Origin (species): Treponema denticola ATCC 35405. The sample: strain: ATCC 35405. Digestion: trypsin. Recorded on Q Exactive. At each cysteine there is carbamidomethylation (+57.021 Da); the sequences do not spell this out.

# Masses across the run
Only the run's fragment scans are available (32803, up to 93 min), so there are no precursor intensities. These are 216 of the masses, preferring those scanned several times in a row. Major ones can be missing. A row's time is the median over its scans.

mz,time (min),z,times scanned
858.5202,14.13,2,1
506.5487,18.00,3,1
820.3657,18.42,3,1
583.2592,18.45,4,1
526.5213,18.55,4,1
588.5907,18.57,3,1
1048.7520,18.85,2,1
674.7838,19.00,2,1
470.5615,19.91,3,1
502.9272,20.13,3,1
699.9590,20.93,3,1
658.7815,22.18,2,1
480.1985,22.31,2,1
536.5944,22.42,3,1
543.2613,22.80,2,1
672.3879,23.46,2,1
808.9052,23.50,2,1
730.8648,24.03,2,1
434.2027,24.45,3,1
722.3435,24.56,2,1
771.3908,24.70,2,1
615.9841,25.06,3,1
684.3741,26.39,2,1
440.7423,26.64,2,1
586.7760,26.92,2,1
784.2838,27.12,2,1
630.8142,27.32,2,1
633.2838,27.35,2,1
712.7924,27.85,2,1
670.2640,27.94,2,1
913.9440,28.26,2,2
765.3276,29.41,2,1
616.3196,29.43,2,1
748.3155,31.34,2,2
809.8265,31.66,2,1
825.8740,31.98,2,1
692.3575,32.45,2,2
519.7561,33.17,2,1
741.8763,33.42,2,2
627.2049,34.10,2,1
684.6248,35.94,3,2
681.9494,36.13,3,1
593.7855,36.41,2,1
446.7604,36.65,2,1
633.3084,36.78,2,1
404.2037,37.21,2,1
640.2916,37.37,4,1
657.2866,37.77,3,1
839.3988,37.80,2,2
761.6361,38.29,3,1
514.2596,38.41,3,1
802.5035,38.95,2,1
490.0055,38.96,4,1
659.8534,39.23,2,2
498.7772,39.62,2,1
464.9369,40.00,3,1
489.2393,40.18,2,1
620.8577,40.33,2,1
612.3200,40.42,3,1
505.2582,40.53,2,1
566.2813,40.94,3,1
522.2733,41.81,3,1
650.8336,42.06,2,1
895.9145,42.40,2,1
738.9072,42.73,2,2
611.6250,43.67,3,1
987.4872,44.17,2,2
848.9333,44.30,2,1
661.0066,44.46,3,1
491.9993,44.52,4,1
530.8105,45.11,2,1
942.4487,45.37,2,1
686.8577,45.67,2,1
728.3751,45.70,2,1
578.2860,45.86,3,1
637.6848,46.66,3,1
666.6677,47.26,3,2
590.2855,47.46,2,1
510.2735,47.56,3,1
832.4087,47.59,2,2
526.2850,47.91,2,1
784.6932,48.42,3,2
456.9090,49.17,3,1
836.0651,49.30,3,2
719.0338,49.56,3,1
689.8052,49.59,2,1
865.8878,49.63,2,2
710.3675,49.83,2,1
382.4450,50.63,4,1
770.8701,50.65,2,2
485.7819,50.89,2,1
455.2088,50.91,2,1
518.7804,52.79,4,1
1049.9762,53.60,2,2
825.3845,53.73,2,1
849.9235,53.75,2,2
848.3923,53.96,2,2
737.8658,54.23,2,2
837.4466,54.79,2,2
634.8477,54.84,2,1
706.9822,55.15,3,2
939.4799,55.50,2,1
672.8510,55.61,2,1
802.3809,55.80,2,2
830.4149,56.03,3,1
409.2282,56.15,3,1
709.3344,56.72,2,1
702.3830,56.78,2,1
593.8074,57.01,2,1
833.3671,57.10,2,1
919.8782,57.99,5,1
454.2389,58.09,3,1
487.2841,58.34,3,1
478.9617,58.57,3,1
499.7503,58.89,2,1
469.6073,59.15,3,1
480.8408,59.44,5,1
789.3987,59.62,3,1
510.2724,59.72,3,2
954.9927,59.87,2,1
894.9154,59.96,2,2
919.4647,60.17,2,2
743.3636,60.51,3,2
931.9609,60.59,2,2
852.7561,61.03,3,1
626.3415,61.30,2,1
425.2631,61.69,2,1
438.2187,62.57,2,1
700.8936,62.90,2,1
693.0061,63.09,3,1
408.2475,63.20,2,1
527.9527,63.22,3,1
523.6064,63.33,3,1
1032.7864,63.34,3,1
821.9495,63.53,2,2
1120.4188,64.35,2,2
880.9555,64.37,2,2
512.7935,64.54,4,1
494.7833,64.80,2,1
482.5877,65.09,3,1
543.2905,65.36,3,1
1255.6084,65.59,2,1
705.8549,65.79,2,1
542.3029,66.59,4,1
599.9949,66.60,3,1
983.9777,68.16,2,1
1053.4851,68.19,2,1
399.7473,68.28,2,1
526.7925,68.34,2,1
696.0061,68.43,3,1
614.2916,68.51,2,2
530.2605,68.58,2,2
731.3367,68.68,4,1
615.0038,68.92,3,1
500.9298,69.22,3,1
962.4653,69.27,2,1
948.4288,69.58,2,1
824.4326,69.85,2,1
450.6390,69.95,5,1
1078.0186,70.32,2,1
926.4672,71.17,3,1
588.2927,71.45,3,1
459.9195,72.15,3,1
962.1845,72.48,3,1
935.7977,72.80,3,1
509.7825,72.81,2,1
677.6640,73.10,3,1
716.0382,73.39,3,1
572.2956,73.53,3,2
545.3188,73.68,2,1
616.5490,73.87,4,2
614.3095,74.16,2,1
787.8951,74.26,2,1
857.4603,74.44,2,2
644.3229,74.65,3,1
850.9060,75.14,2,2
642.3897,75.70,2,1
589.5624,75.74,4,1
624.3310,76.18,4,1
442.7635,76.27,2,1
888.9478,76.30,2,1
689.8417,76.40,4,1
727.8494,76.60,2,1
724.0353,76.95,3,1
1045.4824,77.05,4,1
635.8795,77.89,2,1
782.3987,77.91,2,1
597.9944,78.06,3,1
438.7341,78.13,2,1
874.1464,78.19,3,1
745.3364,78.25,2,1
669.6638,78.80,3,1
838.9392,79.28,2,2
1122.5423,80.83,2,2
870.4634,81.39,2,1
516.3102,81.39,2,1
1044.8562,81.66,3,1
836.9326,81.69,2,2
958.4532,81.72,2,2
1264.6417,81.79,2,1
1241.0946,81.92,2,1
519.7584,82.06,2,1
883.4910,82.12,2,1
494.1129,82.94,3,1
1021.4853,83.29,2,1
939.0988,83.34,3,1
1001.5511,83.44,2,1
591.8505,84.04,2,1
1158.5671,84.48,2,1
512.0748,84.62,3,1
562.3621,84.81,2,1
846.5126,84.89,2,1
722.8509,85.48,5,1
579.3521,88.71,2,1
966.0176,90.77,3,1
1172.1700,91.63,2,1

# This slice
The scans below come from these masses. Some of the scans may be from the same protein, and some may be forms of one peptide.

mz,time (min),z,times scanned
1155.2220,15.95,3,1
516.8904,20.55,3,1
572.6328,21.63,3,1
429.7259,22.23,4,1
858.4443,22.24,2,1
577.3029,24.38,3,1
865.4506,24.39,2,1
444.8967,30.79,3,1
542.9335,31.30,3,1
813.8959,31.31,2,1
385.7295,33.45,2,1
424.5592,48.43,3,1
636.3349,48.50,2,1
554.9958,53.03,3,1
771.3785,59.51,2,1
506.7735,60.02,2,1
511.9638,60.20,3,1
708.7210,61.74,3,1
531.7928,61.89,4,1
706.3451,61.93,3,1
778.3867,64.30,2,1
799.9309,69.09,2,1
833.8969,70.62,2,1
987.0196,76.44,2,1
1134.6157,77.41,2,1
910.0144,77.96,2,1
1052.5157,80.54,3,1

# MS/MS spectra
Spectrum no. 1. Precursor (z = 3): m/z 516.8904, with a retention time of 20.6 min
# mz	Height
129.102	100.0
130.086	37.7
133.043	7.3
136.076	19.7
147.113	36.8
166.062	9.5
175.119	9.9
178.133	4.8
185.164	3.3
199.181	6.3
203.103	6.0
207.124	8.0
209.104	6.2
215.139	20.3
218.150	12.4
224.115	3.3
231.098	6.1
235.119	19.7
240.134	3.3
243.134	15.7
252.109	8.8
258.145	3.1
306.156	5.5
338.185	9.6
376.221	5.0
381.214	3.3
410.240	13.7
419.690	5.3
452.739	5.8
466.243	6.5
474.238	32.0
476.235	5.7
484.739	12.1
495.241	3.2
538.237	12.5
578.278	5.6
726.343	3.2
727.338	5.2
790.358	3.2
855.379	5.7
Interpretation: unassigned

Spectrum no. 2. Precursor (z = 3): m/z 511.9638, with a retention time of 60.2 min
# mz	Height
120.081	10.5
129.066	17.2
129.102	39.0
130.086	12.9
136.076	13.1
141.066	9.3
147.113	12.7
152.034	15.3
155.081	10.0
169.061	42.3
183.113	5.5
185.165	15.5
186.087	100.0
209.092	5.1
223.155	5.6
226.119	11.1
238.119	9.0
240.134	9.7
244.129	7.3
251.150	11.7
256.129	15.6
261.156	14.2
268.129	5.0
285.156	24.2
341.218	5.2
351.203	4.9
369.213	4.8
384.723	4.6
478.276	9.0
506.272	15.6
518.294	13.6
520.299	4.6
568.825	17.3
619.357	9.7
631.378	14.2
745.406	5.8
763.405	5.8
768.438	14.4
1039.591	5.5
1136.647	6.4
Interpretation: GQVIPGTLHLGSLNK [99%]
Source protein: Thioredoxin domain-containing protein (TDE_2372, Q73K50)
Matched peaks:
b2 186.09
b2-NH3 169.06
y1-H2O 129.10
b3 285.16
y11(2+) 568.83
int. PGTLH 506.27
int. PGT 256.13
y7 768.44
y2 261.16
y6 631.38
y5 518.29
y1-NH3 130.09
y1 147.11
int. LH 251.15
int. PG 155.08
int. PGTLHL 619.36
int. PGT-H2O 238.12
y2-NH3 244.13
y11 1136.65
int. LH-CO 223.16
y10 1039.59
int. QVI 341.22
b3-NH3 268.13
int. IPGT 369.21
y7(2+) 384.72
y10(2+) 520.30

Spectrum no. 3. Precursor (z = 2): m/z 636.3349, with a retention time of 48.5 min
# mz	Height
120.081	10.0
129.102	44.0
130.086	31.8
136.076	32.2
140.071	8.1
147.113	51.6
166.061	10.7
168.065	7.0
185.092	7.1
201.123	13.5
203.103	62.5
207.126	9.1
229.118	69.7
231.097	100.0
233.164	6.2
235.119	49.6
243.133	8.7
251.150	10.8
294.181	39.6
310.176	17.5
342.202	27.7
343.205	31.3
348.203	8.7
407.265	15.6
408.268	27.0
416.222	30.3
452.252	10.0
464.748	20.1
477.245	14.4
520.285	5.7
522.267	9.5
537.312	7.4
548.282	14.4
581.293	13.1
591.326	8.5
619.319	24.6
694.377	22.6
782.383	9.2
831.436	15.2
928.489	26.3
Interpretation: TELPHLEAAYK [99%]
Source protein: Thioredoxin domain-containing protein (TDE_2372, Q73K50)
Matched peaks:
b2 231.10
a2 203.10
y1 147.11
int. PH 235.12
y1-H2O 129.10
immonium Y 136.08
y1-NH3 130.09
y7(2+) 416.22
y8 928.49
int. PHLEAA 619.32
y6 694.38
y8(2+) 464.75
y2 310.18
y7 831.44
int. PHLEA 548.28
int. ELPH 477.25
y5 581.29
int. HL 251.15
y4 452.25
int. PH-CO 207.13
int. LPH 348.20
int. EL 243.13

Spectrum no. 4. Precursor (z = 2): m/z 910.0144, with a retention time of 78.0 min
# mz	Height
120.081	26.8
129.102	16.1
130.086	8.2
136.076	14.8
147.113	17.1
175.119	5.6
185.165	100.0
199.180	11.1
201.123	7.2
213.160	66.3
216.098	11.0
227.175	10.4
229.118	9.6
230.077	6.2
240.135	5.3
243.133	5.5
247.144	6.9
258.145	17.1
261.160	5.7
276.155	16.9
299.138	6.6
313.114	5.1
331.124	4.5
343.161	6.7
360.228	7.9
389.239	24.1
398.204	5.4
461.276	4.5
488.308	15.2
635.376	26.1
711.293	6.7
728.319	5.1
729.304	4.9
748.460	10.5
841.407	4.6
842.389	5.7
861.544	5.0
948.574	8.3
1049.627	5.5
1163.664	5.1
Interpretation: VIIDNTNTSLIFVIEK [99%]
Source protein: DUF2259 domain-containing protein (TDE_1519, Q73MI9)
Matched peaks:
a2 185.17
b2 213.16
immonium F 120.08
y5 635.38
y3 389.24
y2-H2O 258.15
y1 147.11
y2 276.16
y1-H2O 129.10
y4 488.31
int. II-CO 199.18
int. NT 216.10
y6 748.46
int. II 227.18
int. ID 229.12
y8 948.57
y1-NH3 130.09
int. IFV 360.23
int. SL 201.12
int. FV 247.14
int. IDN 343.16
int. DN 230.08
int. IF 261.16
int. IE 243.13
y9 1049.63
y10 1163.66
int. DNT-H2O 313.11
y7 861.54
int. DNT 331.12
int. SLIF 461.28

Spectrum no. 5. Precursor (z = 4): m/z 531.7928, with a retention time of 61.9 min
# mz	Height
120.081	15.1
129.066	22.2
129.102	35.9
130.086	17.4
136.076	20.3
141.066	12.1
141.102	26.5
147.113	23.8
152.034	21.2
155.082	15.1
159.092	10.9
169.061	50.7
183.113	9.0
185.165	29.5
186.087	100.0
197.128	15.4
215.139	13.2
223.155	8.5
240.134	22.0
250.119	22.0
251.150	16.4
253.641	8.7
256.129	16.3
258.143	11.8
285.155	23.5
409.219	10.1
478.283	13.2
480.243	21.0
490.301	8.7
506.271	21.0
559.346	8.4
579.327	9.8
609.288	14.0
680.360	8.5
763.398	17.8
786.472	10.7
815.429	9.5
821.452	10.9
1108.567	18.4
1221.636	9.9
Compared with scan 2, this peptide measures about 590.27 Da heavier. Shared peaks include scan 2's b2, b3 and y1. Moved by the same mass, divided by the ion's charge: that scan's y5 to 1108.57 (y10 here), y6 to 1221.64 (y11 here), y10(2+) to 815.43 (y15(2+) here).
Interpretation: GQVIPGTLHLGSLNKEGFEK [90%]
Source protein: Thioredoxin domain-containing protein (TDE_2372, Q73K50)
Matched peaks:
b2 186.09
b2-NH3 169.06
y1-H2O 129.10
y1 147.11
b3 285.16
y4 480.24
int. PGTLH 506.27
y10 1108.57
y1-NH3 130.09
int. LH 251.15
int. PGT 256.13
int. TL-H2O 197.13
immonium F 120.08
int. PG 155.08
y5 609.29
int. TL 215.14
y2-H2O 258.14
int. GTLH 409.22
y11 1221.64
y15(2+) 815.43
int. LH-CO 223.16

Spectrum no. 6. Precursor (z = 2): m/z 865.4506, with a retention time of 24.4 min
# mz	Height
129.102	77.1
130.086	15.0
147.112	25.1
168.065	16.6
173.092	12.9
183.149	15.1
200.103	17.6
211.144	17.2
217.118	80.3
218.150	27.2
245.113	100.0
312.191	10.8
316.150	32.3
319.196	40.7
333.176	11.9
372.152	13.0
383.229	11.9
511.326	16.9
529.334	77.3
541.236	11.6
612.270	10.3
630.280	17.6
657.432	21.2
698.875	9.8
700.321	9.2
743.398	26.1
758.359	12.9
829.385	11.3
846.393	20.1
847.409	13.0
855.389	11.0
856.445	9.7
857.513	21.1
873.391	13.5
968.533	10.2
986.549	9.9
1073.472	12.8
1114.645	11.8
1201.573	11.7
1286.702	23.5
Interpretation: TE[Methyl]AQGDKEAEKPLTAK [90%]
Source protein: Thioredoxin domain-containing protein (TDE_2372, Q73K50)
Matched peaks:
b2 245.11
a2 217.12
y5 529.33
y1-H2O 129.10
y3 319.20
b3 316.15
y2 218.15
y14(2+) 743.40
y1 147.11
y12 1286.70
y6 657.43
y8 857.51
int. AQ 200.10
int. PL 211.14
y5-H2O 511.33
int. PL-CO 183.15
y1-NH3 130.09
b8 873.39
int. AQGD 372.15
int. TA 173.09
b10 1073.47
int. PLTA 383.23
y10 1114.65
b11 1201.57
b8-H2O 855.39
int. PLT 312.19
y9-H2O 968.53
y9 986.55
y13-H2O(2+) 698.88
p-H2O(2+) 856.45

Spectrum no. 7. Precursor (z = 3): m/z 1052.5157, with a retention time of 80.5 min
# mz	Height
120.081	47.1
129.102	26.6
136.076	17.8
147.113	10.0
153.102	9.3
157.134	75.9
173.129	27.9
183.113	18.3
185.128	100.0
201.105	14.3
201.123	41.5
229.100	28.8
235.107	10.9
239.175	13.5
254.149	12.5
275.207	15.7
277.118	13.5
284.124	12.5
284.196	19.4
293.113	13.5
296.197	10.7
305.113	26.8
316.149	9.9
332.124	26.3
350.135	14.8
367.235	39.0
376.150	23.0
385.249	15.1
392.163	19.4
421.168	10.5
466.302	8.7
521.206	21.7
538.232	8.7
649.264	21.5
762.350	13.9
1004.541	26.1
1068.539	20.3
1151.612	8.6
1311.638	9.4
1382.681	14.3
Interpretation: ALVTVDSFLPMYEQLACFPTSFM[Oxidation]VDKK selected as M+2 [55%]
Source protein: Thioredoxin domain-containing protein (TDE_2372, Q73K50), if the peptide is right
Matched peaks:
b2 185.13
a2 157.13
immonium F 120.08
int. VT 201.12
b4-H2O 367.24
int. PM 229.10
int. VT-CO 173.13
y1-H2O 129.10
int. DSF-H2O 332.12
y9-CH4SO 1004.54
int. PMYE 521.21
int. PMYEQ 649.26
y9 1068.54
int. PMY 392.16
b3 284.20
int. VT-H2O 183.11
immonium Y 136.08
y2 275.21
b4 385.25
int. DSF 350.14
int. PM-CO 201.11
y12-CH4SO 1382.68
int. PMYEQL 762.35
int. YE 293.11
int. SF 235.11
int. YEQ 421.17
y1 147.11
int. TVD 316.15
y11-CH4SO 1311.64
b5-H2O 466.30
y10-CH4SO 1151.61

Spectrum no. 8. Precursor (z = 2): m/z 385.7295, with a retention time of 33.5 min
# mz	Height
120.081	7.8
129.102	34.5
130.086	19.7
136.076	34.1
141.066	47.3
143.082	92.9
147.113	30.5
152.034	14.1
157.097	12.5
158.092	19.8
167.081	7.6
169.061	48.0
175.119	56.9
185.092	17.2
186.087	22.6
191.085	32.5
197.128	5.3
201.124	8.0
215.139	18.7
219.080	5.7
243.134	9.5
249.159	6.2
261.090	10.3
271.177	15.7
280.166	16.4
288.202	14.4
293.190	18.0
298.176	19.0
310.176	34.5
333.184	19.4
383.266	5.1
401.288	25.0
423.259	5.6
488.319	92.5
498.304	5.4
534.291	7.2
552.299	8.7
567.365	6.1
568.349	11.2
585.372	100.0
Interpretation: ANPSLLR [85%]
Source protein: DUF2259 domain-containing protein (TDE_1519, Q73MI9)
Matched peaks:
y5 585.37
y4 488.32
y1 175.12
b2-NH3 169.06
y3 401.29
b2 186.09
a2 158.09
int. PSL 298.18
y5(2+) 293.19
int. PS 185.09
int. PSL-H2O 280.17
y2-NH3 271.18
y2 288.20
int. PS-CO 157.10
y5-NH3 568.35
int. SL 201.12
int. PS-H2O 167.08
y5-H2O 567.37

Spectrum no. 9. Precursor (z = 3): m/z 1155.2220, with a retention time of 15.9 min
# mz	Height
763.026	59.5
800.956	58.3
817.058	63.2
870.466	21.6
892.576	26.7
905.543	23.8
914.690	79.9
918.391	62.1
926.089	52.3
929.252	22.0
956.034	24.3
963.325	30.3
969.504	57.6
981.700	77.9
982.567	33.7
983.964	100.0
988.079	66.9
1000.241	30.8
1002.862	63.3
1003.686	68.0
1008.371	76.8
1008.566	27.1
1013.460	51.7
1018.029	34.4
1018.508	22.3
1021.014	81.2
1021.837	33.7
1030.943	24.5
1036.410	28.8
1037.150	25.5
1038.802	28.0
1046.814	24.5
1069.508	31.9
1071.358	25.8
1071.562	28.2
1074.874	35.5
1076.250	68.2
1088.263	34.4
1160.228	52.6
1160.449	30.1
Interpretation: unknown

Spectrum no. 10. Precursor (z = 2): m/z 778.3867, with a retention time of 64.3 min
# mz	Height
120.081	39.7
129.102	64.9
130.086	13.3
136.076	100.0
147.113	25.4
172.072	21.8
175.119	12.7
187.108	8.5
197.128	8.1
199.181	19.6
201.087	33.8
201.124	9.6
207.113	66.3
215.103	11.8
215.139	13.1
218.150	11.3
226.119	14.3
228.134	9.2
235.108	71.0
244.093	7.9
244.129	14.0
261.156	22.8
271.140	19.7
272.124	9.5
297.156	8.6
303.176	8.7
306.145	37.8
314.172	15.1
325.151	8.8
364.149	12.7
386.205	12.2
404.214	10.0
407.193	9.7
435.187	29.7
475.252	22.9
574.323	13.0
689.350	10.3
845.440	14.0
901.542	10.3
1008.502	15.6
Interpretation: AYAEIYGVDVAE[Methyl]NK [90%]
Source protein: DUF2259 domain-containing protein (TDE_1519, Q73MI9)
Matched peaks:
immonium Y 136.08
b2 235.11
a2 207.11
y1-H2O 129.10
b3 306.15
int. AE 201.09
b4 435.19
y1 147.11
y4 475.25
y2 261.16
y9 1008.50
int. AEI 314.17
y8 845.44
y2-NH3 244.13
y1-NH3 130.09
y5 574.32
int. YAE 364.15
y3-H2O 386.21
int. VD 215.10
y6 689.35
y3 404.21
a4 407.19
int. GVD 272.12
int. VD-CO 187.11

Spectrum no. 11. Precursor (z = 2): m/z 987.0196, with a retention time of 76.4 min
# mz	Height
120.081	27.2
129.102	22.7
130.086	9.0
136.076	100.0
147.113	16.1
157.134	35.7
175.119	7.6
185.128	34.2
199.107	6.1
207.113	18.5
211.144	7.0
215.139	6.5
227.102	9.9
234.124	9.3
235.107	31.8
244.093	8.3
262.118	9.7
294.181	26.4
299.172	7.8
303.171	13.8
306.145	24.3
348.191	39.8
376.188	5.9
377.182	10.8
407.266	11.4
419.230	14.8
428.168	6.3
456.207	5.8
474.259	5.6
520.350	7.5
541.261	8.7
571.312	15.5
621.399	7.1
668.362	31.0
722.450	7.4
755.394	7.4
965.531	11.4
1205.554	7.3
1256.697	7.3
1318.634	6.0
Interpretation: AIYAATDSTINETTLIFK selected as M+1 [99%]
Source protein: DUF2259 domain-containing protein (TDE_1519, Q73MI9)
Matched peaks:
immonium Y 136.08
b3 348.19
a2 157.13
b2 185.13
int. YA 235.11
immonium F 120.08
y2 294.18
int. YAA 306.15
y1-H2O 129.10
int. YA-CO 207.11
y1 147.11
b4 419.23
y3 407.27
y8 965.53
y1-NH3 130.09
int. NE 244.09
y4 520.35
y6 722.45
y5 621.40
int. TI 215.14

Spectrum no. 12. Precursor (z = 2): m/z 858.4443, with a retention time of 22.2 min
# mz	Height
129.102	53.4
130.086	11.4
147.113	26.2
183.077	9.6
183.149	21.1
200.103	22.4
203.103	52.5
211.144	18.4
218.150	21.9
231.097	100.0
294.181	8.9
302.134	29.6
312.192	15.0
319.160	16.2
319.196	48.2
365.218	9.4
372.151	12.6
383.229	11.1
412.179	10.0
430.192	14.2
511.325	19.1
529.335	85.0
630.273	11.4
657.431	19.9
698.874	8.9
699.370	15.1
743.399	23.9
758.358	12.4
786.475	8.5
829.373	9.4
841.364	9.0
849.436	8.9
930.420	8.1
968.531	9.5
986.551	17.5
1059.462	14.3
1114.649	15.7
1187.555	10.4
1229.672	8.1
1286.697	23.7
Against scan 6, this peptide measures about 14.01 Da lighter. Shared peaks include that scan's y2, y3, y5, y6, y9, y10, y12 and y14(2+). Shifted by that mass: scan 6's b2 to 231.10, b3 to 302.13, b10 to 1059.46, b11 to 1187.56.
Interpretation: TEAQGDKEAEKPLTAK [99%]
Source protein: Thioredoxin domain-containing protein (TDE_2372, Q73K50)
Matched peaks:
b2 231.10
y5 529.34
y1-H2O 129.10
a2 203.10
y3 319.20
b3 302.13
y1 147.11
y14(2+) 743.40
y12 1286.70
int. AQ 200.10
y2 218.15
int. PL-CO 183.15
y6 657.43
y5-H2O 511.33
int. PL 211.14
y9 986.55
y10 1114.65
y13-NH3(2+) 699.37
int. PLT 312.19
b10 1059.46
b4 430.19
int. AQGD 372.15
y1-NH3 130.09
int. PLTA 383.23
b11 1187.56
b4-H2O 412.18
b8-H2O 841.36
int. PLT-H2O 294.18
y13-H2O(2+) 698.87
p-H2O(2+) 849.44
y7 786.48
y11 1229.67
b9 930.42

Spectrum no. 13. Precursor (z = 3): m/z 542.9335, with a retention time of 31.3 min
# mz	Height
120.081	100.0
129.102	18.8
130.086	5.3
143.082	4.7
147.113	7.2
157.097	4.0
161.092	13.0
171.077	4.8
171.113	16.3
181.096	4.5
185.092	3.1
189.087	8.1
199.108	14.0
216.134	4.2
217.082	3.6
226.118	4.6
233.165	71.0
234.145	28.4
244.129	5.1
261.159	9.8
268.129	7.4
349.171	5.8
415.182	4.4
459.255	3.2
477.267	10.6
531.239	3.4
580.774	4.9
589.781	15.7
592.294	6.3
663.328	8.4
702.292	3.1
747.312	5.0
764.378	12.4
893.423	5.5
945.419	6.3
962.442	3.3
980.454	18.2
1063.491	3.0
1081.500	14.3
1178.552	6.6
Interpretation: FITSPTSETADKDSK [99%]
Source protein: DUF2259 domain-containing protein (TDE_1519, Q73MI9)
Matched peaks:
immonium F 120.08
a2 233.17
y2 234.15
y1-H2O 129.10
y9 980.45
int. PT-CO 171.11
y11(2+) 589.78
y10 1081.50
int. PT 199.11
int. TS-CO 161.09
y7 764.38
y4 477.27
b2 261.16
y6 663.33
int. TS 189.09
y1 147.11
y11 1178.55
y5 592.29
y3 349.17
y8 893.42
y1-NH3 130.09
int. DK 244.13
y11-H2O(2+) 580.77
int. TS-H2O 171.08
int. PT-H2O 181.10
int. PTSE 415.18
y2-H2O 216.13
int. SP-CO 157.10
int. SE 217.08
y9-H2O 962.44
y4-H2O 459.26
int. SP 185.09
y10-H2O 1063.49

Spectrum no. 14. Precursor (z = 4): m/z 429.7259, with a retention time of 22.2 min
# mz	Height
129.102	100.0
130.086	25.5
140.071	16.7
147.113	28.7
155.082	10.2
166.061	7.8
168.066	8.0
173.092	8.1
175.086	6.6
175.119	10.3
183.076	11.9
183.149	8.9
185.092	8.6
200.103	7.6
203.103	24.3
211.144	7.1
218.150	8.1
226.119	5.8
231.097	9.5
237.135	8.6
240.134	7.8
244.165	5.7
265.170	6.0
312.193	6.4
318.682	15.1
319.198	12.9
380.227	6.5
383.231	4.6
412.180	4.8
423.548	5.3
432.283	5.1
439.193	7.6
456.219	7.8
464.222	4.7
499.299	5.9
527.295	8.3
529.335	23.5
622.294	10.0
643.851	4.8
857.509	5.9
The same neutral mass as scan 12, at another charge and at about the same time. Recurring here: that scan's b2, y1, y2, y3 and y5.
Interpretation: TEAQGDKEAEKPLTAK [99%]
Source protein: Thioredoxin domain-containing protein (TDE_2372, Q73K50)
Matched peaks:
y1-H2O 129.10
y1 147.11
y1-NH3 130.09
a2 203.10
y5 529.34
y3 319.20
b2 231.10
y2 218.15
int. PLT 312.19
y5(2+) 265.17
y8 857.51
y4 432.28
b4-H2O 412.18
y12(2+) 643.85
int. PLTA 383.23

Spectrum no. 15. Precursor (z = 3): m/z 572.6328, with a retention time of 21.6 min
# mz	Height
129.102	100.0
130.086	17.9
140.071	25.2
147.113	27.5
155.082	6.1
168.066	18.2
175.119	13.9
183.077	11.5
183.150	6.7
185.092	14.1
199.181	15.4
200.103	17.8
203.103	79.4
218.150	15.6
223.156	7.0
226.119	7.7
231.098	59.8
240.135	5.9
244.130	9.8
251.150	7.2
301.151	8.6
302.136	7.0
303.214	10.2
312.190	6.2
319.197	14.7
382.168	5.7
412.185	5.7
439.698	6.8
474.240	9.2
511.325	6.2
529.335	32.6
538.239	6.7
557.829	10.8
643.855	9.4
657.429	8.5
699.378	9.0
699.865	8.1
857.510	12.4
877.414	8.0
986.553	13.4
Same neutral mass as scan 14, at another charge. Recurring here: scan 14's b2, y1, y2, y3, y5, y8 and y12(2+).
Interpretation: TEAQGDKEAEKPLTAK [99%]
Source protein: Thioredoxin domain-containing protein (TDE_2372, Q73K50)
Matched peaks:
y1-H2O 129.10
a2 203.10
b2 231.10
y5 529.34
y1 147.11
y1-NH3 130.09
int. AQ 200.10
y2 218.15
y3 319.20
y9 986.55
y8 857.51
y10(2+) 557.83
int. DK 244.13
y12(2+) 643.86
int. GDK 301.15
y6 657.43
b3 302.14
int. PLT 312.19
y5-H2O 511.33
b4-H2O 412.19

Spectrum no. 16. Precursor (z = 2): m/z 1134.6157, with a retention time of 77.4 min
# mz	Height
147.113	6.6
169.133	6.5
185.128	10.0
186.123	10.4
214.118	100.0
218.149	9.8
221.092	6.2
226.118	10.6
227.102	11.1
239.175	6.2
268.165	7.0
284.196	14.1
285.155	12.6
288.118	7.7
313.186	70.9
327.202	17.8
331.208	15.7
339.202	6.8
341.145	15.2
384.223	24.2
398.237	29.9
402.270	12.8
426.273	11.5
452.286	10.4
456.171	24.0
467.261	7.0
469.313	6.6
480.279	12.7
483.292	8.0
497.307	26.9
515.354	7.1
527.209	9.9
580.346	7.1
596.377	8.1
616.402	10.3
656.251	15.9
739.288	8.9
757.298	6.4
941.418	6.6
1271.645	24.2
Interpretation: VNVIAVTADLPQDDAETLALAK selected as M+1 [99%]
Source protein: Thioredoxin domain-containing protein (TDE_2372, Q73K50)
Matched peaks:
b2 214.12
b3 313.19
int. NVIA 398.24
b5 497.31
y12 1271.65
int. PQDD 456.17
int. NVI 327.20
int. PQDDAE 656.25
int. PQD 341.15
int. VIA 284.20
y4 402.27
b5-NH3 480.28
b4 426.27
int. PQ 226.12
a2 186.12
y6 616.40
int. IA 185.13
int. PQDDA 527.21
y2 218.15
b6 596.38
int. TAD 288.12
y5 515.35
int. LPQ 339.20
y1 147.11
a5 469.31

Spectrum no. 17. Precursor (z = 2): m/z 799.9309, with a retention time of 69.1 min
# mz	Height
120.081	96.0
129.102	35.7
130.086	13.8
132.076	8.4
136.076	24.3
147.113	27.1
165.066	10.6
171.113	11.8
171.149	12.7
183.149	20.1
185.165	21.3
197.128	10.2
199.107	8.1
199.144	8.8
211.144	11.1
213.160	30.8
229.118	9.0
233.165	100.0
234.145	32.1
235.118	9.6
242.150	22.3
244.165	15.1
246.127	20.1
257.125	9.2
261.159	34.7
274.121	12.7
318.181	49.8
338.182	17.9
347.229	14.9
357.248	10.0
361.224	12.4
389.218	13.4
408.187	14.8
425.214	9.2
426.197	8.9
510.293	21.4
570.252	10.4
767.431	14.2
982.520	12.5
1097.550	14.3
Interpretation: FIGAIDSQGSLYISK [90%]
Source protein: Polymer-forming cytoskeletal protein (TDE_1707, Q73M04)
Matched peaks:
a2 233.17
immonium F 120.08
b3 318.18
y1-H2O 129.10
b2 261.16
y2 234.15
y1 147.11
immonium Y 136.08
int. IGA 242.15
y4 510.29
y3 347.23
y10 1097.55
y7 767.43
y1-NH3 130.09
b4 389.22
y9 982.52
a4 361.22
int. IG 171.11
int. ID 229.12

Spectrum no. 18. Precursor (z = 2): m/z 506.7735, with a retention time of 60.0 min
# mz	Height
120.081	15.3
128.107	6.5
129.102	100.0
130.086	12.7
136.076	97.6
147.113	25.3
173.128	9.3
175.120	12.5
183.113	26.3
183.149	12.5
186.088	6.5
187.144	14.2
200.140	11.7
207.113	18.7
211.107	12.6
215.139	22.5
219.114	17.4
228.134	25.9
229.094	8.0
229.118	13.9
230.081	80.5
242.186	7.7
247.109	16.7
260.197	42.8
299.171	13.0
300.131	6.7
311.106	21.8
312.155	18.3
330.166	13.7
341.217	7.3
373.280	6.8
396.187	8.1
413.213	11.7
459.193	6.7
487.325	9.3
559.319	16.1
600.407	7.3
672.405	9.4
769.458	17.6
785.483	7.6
Interpretation: YM[Oxidation]VETIKL [90%]
Source protein: DUF2259 domain-containing protein (TDE_1519, Q73MI9)
Matched peaks:
immonium Y 136.08
y2 260.20
b2 311.11
int. VET-H2O 312.16
b2-CH4SO 247.11
int. VET 330.17
y2-H2O 242.19
y3 373.28
Likely interfering peptide: LNNALNILK (2+), giving y1 147.11, b2 228.13, b4 413.21, y4 487.33, y5 600.41, y7 785.48

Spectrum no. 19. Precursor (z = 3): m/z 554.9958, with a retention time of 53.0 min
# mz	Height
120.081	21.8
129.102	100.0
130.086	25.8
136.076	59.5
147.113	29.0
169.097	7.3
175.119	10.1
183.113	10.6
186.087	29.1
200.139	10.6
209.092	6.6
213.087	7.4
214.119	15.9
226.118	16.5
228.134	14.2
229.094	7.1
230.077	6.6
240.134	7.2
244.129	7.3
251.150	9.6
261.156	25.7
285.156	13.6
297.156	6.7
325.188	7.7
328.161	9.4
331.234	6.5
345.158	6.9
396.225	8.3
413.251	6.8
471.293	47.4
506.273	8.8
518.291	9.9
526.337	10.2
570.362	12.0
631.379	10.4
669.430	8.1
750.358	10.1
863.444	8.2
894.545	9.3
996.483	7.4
Interpretation: KGQVIPGTLHLGSLNK selected as M+1 [90%]
Source protein: Thioredoxin domain-containing protein (TDE_2372, Q73K50)
Matched peaks:
y1-H2O 129.10
y1 147.11
y1-NH3 130.09
y2 261.16
int. GQV 285.16
y6 631.38
b5 526.34
y5 518.29
b9 894.55
int. PGTLH 506.27
b4-NH3 396.23
b2-NH3 169.10
y2-NH3 244.13
b4 413.25
b3-NH3 297.16

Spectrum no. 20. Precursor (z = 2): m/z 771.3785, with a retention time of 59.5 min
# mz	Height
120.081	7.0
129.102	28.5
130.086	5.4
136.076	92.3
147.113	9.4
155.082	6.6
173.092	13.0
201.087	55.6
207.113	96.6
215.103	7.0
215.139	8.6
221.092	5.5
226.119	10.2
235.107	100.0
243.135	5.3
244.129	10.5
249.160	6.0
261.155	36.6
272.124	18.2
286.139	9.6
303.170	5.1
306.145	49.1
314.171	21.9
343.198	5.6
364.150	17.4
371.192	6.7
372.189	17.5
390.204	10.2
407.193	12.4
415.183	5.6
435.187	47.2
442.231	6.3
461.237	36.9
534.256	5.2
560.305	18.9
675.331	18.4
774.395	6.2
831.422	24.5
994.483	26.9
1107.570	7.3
Relative to scan 10, the neutral mass is about 14.02 Da lighter. The peaks in common include that scan's b2, b3, b4, y1 and y2. Shifted by that mass: that scan's y4 to 461.24, y5 to 560.31, y6 to 675.33, y8 to 831.42, y9 to 994.48.
Interpretation: AYAEIYGVDVAENK [99%]
Source protein: DUF2259 domain-containing protein (TDE_1519, Q73MI9)
Matched peaks:
b2 235.11
a2 207.11
immonium Y 136.08
int. AE 201.09
b3 306.15
b4 435.19
y4 461.24
y2 261.16
y1-H2O 129.10
y9 994.48
y8 831.42
int. AEI 314.17
y5 560.31
y6 675.33
int. GVD 272.12
y3-H2O 372.19
int. YAE 364.15
int. AE-CO 173.09
a4 407.19
y2-NH3 244.13
int. DVA 286.14
y1 147.11
int. EI-CO 215.14
y10 1107.57
int. VD 215.10
int. GVDV 371.19
y7 774.40
int. DVAE 415.18
int. YG 221.09
y1-NH3 130.09
int. EI 243.14

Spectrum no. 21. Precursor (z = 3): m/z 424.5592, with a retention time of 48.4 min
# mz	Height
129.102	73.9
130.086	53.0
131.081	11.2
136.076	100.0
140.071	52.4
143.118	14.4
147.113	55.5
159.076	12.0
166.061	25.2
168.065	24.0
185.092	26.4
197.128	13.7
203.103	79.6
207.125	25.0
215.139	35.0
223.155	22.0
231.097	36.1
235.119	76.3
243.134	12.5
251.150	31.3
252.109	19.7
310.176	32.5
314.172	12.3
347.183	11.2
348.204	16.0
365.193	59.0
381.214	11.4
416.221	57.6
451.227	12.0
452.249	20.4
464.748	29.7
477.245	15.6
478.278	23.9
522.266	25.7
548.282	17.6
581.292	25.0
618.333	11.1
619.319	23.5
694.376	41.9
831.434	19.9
The same neutral mass as scan 3, in a different charge state and at about the same time. Shared peaks include that scan's y1, y2, y4, y5, y6, y7, y7(2+) and y8(2+).
Interpretation: TELPHLEAAYK [99%]
Source protein: Thioredoxin domain-containing protein (TDE_2372, Q73K50)
Matched peaks:
immonium Y 136.08
a2 203.10
int. PH 235.12
y1-H2O 129.10
y7(2+) 416.22
y1 147.11
y1-NH3 130.09
y6 694.38
b2 231.10
int. EL-CO 215.14
y2 310.18
int. HL 251.15
y8(2+) 464.75
y5 581.29
int. PH-CO 207.13
int. PHLEAA 619.32
int. HL-CO 223.16
y4 452.25
y7 831.43
int. PHLEA 548.28
int. LPH 348.20
int. ELPH 477.25
int. EL 243.13
int. LEA 314.17
int. HLEA 451.23
y3 381.21

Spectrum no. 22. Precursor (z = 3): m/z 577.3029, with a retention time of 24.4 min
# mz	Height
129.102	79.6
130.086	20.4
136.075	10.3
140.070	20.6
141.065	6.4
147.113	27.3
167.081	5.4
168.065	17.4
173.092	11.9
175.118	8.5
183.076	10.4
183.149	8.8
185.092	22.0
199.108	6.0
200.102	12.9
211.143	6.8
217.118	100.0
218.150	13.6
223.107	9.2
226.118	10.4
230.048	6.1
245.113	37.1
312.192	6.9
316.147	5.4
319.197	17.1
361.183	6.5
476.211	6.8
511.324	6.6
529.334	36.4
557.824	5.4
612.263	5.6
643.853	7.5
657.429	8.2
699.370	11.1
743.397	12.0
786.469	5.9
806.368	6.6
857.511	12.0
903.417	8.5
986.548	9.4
The same neutral mass as scan 6, in a different charge state and at about the same time. Recurring here: scan 6's y1, y2, y3, y5, y6, y8, y9 and y14(2+).
Interpretation: TE[Methyl]AQGDKEAEKPLTAK [90%]
Source protein: Thioredoxin domain-containing protein (TDE_2372, Q73K50)
Matched peaks:
a2 217.12
y1-H2O 129.10
b2 245.11
y5 529.33
y1 147.11
y1-NH3 130.09
y3 319.20
y2 218.15
int. AQ 200.10
y8 857.51
y14(2+) 743.40
int. TA 173.09
y13-NH3(2+) 699.37
y9 986.55
int. PL-CO 183.15
y6 657.43
y12(2+) 643.85
int. PLT 312.19
int. PL 211.14
y5-H2O 511.32
y7 786.47
y10(2+) 557.82
b3 316.15

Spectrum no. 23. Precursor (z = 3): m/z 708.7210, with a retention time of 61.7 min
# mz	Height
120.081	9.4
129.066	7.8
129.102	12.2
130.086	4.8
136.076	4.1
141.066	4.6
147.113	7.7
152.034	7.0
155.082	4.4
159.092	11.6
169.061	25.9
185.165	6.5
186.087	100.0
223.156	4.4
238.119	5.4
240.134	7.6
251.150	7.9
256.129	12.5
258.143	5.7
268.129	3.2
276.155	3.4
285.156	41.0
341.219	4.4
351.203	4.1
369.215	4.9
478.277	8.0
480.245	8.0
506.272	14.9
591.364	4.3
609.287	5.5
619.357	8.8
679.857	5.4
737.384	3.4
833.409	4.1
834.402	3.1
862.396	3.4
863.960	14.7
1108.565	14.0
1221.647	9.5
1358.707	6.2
Same neutral mass as scan 5, at another charge and at about the same time. Recurring here: scan 5's b2, b3, y1, y4, y5, y10 and y11.
Interpretation: GQVIPGTLHLGSLNKEGFEK [99%]
Source protein: Thioredoxin domain-containing protein (TDE_2372, Q73K50)
Matched peaks:
b2 186.09
b3 285.16
b2-NH3 169.06
int. PGTLH 506.27
y16(2+) 863.96
y10 1108.57
int. PGT 256.13
y1-H2O 129.10
y11 1221.65
immonium F 120.08
int. PGTLHL 619.36
y4 480.25
int. LH 251.15
y1 147.11
y12 1358.71
y2-H2O 258.14
y5 609.29
int. PGT-H2O 238.12
y12(2+) 679.86
int. IPGT 369.22
y1-NH3 130.09
int. QVI 341.22
int. LH-CO 223.16
int. PG 155.08
y7-H2O 833.41
y2 276.16
y6 737.38
b3-NH3 268.13
y7-NH3 834.40

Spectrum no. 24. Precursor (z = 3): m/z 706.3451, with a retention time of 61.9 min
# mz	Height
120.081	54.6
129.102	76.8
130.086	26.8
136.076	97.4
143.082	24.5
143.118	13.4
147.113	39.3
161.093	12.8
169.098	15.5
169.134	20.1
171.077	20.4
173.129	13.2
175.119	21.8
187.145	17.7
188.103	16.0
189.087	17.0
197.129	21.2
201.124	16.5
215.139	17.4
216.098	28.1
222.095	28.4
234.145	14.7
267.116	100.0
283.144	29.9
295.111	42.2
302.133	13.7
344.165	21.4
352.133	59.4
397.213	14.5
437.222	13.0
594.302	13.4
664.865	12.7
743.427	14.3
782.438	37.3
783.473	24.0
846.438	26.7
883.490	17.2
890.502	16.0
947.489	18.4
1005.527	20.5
Interpretation: NTASVFTIHNMGYQGVYSK [25%]
Source protein: Glycogen synthase (glgA, Q73MC7), if the peptide is right
Matched peaks:
immonium Y 136.08
y1-H2O 129.10
int. MGY 352.13
immonium F 120.08
y1 147.11
b2 216.10
y1-NH3 130.09
a2 188.10
y2 234.15
y3 397.21

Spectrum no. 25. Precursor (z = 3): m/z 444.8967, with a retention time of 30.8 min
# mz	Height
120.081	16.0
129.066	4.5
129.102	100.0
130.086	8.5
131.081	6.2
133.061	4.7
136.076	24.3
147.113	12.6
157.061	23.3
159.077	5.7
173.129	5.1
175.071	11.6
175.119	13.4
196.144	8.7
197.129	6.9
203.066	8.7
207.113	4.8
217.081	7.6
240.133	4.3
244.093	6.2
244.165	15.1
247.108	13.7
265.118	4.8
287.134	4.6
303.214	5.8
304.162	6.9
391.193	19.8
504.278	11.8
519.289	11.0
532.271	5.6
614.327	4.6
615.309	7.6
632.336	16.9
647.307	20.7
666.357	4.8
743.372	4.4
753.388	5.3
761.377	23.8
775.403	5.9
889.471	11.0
Interpretation: SDQLKEQLSRE [99%]
Source protein: Polymer-forming cytoskeletal protein (TDE_1707, Q73M04)
Matched peaks:
y6 761.38
y3 391.19
y5 632.34
y4 504.28
a2 175.07
y7 889.47
b2 203.07
y5-NH3 615.31
y2 304.16
y5-H2O 614.33
y2-NH3 287.13
y6-H2O 743.37

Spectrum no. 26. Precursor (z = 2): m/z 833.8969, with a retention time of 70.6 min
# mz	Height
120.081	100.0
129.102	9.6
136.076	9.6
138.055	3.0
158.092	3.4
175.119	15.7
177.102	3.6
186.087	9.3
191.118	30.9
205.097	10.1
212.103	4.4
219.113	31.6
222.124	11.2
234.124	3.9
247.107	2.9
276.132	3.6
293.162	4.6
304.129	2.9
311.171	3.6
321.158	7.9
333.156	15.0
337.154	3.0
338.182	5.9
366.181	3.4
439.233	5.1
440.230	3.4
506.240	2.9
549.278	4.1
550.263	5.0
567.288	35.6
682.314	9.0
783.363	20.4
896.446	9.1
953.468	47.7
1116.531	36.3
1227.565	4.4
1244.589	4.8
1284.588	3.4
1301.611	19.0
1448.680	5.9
Interpretation: FAFGQYGLTDQTYR [99%]
Source protein: DUF2259 domain-containing protein (TDE_1519, Q73MI9)
Matched peaks:
immonium F 120.08
y8 953.47
y9 1116.53
y4 567.29
b2 219.11
a2 191.12
y6 783.36
y11 1301.61
y1 175.12
int. FGQ 333.16
int. FG 205.10
immonium Y 136.08
int. GQ 186.09
y7 896.45
y5 682.31
y2-NH3 321.16
y12 1448.68
y2 338.18
y3 439.23
y4-NH3 550.26
y10 1244.59
y10-NH3 1227.57
y4-H2O 549.28
int. AFG 276.13
int. FG-CO 177.10
b3 366.18
y11-NH3 1284.59
y1-NH3 158.09

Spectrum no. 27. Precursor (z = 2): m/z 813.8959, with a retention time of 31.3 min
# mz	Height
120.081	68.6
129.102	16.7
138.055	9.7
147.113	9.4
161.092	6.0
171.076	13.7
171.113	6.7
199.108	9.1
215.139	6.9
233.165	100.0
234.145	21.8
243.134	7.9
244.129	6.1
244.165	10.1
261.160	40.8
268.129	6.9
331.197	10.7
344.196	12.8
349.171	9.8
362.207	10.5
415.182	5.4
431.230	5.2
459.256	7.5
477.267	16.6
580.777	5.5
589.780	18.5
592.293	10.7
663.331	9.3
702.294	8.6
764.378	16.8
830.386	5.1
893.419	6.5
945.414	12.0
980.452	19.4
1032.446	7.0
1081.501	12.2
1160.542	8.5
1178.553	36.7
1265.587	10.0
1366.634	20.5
Same neutral mass as scan 13, at another charge and at about the same time. The peaks in common include that scan's y5, y6, y7, y8, y9, y10, y11 and y11(2+).
Interpretation: FITSPTSETADKDSK [99%]
Source protein: DUF2259 domain-containing protein (TDE_1519, Q73MI9)
Matched peaks:
a2 233.17
immonium F 120.08
b2 261.16
y11 1178.55
y2 234.15
y13 1366.63
y9 980.45
y11(2+) 589.78
y7 764.38
y1-H2O 129.10
y4 477.27
b3-H2O 344.20
y10 1081.50
y5 592.29
b3 362.21
y12 1265.59
y3 349.17
y1 147.11
y6 663.33
int. PT 199.11
y11-H2O 1160.54
y4-H2O 459.26
int. IT 215.14
int. PT-CO 171.11
y8 893.42
int. DK 244.13
y11-H2O(2+) 580.78
int. PTSE 415.18
b4-H2O 431.23

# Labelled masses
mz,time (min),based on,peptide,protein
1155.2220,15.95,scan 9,unassigned,-
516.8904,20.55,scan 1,unassigned,-
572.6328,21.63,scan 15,TEAQGDKEAEKPLTAK,Thioredoxin domain-containing protein (Q73K50)
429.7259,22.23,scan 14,TEAQGDKEAEKPLTAK,Thioredoxin domain-containing protein (Q73K50)
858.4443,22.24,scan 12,TEAQGDKEAEKPLTAK,Thioredoxin domain-containing protein (Q73K50)
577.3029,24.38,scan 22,TE[Methyl]AQGDKEAEKPLTAK,Thioredoxin domain-containing protein (Q73K50)
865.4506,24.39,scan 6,TE[Methyl]AQGDKEAEKPLTAK,Thioredoxin domain-containing protein (Q73K50)
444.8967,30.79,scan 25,SDQLKEQLSRE,Polymer-forming cytoskeletal protein (Q73M04)
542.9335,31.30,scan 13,FITSPTSETADKDSK,DUF2259 domain-containing protein (Q73MI9)
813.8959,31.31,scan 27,FITSPTSETADKDSK,DUF2259 domain-containing protein (Q73MI9)
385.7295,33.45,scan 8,ANPSLLR,DUF2259 domain-containing protein (Q73MI9)
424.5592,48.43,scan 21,TELPHLEAAYK,Thioredoxin domain-containing protein (Q73K50)
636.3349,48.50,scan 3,TELPHLEAAYK,Thioredoxin domain-containing protein (Q73K50)
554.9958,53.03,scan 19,KGQVIPGTLHLGSLNK selected as M+1,Thioredoxin domain-containing protein (Q73K50)
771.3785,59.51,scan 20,AYAEIYGVDVAENK,DUF2259 domain-containing protein (Q73MI9)
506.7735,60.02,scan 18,YM[Oxidation]VETIKL,DUF2259 domain-containing protein (Q73MI9)
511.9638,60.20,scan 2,GQVIPGTLHLGSLNK,Thioredoxin domain-containing protein (Q73K50)
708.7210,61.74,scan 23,GQVIPGTLHLGSLNKEGFEK,Thioredoxin domain-containing protein (Q73K50)
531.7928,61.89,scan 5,GQVIPGTLHLGSLNKEGFEK,Thioredoxin domain-containing protein (Q73K50)
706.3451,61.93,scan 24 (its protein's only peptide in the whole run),NTASVFTIHNMGYQGVYSK (only a guess),"glgA, if the peptide is right (rests on one peptide)"
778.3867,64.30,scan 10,AYAEIYGVDVAE[Methyl]NK,DUF2259 domain-containing protein (Q73MI9)
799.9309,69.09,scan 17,FIGAIDSQGSLYISK,Polymer-forming cytoskeletal protein (Q73M04)
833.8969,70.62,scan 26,FAFGQYGLTDQTYR,DUF2259 domain-containing protein (Q73MI9)
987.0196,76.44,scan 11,AIYAATDSTINETTLIFK selected as M+1,DUF2259 domain-containing protein (Q73MI9)
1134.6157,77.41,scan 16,VNVIAVTADLPQDDAETLALAK selected as M+1,Thioredoxin domain-containing protein (Q73K50)
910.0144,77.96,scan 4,VIIDNTNTSLIFVIEK,DUF2259 domain-containing protein (Q73MI9)
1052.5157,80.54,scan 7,ALVTVDSFLPMYEQLACFPTSFM[Oxidation]VDKK selected as M+2 (uncertain),"Thioredoxin domain-containing protein (Q73K50), if the peptide is right"

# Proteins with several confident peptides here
- Scans 2, 3, 5, 6, 12, 14, 15, 16, 19, 21, 22 and 23: 6 peptides of Thioredoxin domain-containing protein (TDE_2372, Q73K50). These scans cover residues 24-39, 94-104, 111-132 and 170-190 of its 202 residues. Scan 7 may belong here too.
- Scans 4, 8, 10, 11, 13, 18, 20, 26 and 27: 7 peptides of DUF2259 domain-containing protein (TDE_1519, Q73MI9). These scans cover residues 37-64, 71-85, 95-101, 112-129, 189-204 and 216-223 of its 223 residues.
- Scans 17 and 25: 2 peptides of Polymer-forming cytoskeletal protein (TDE_1707, Q73M04). These scans cover residues 37-51 and 128-138 of its 138 residues.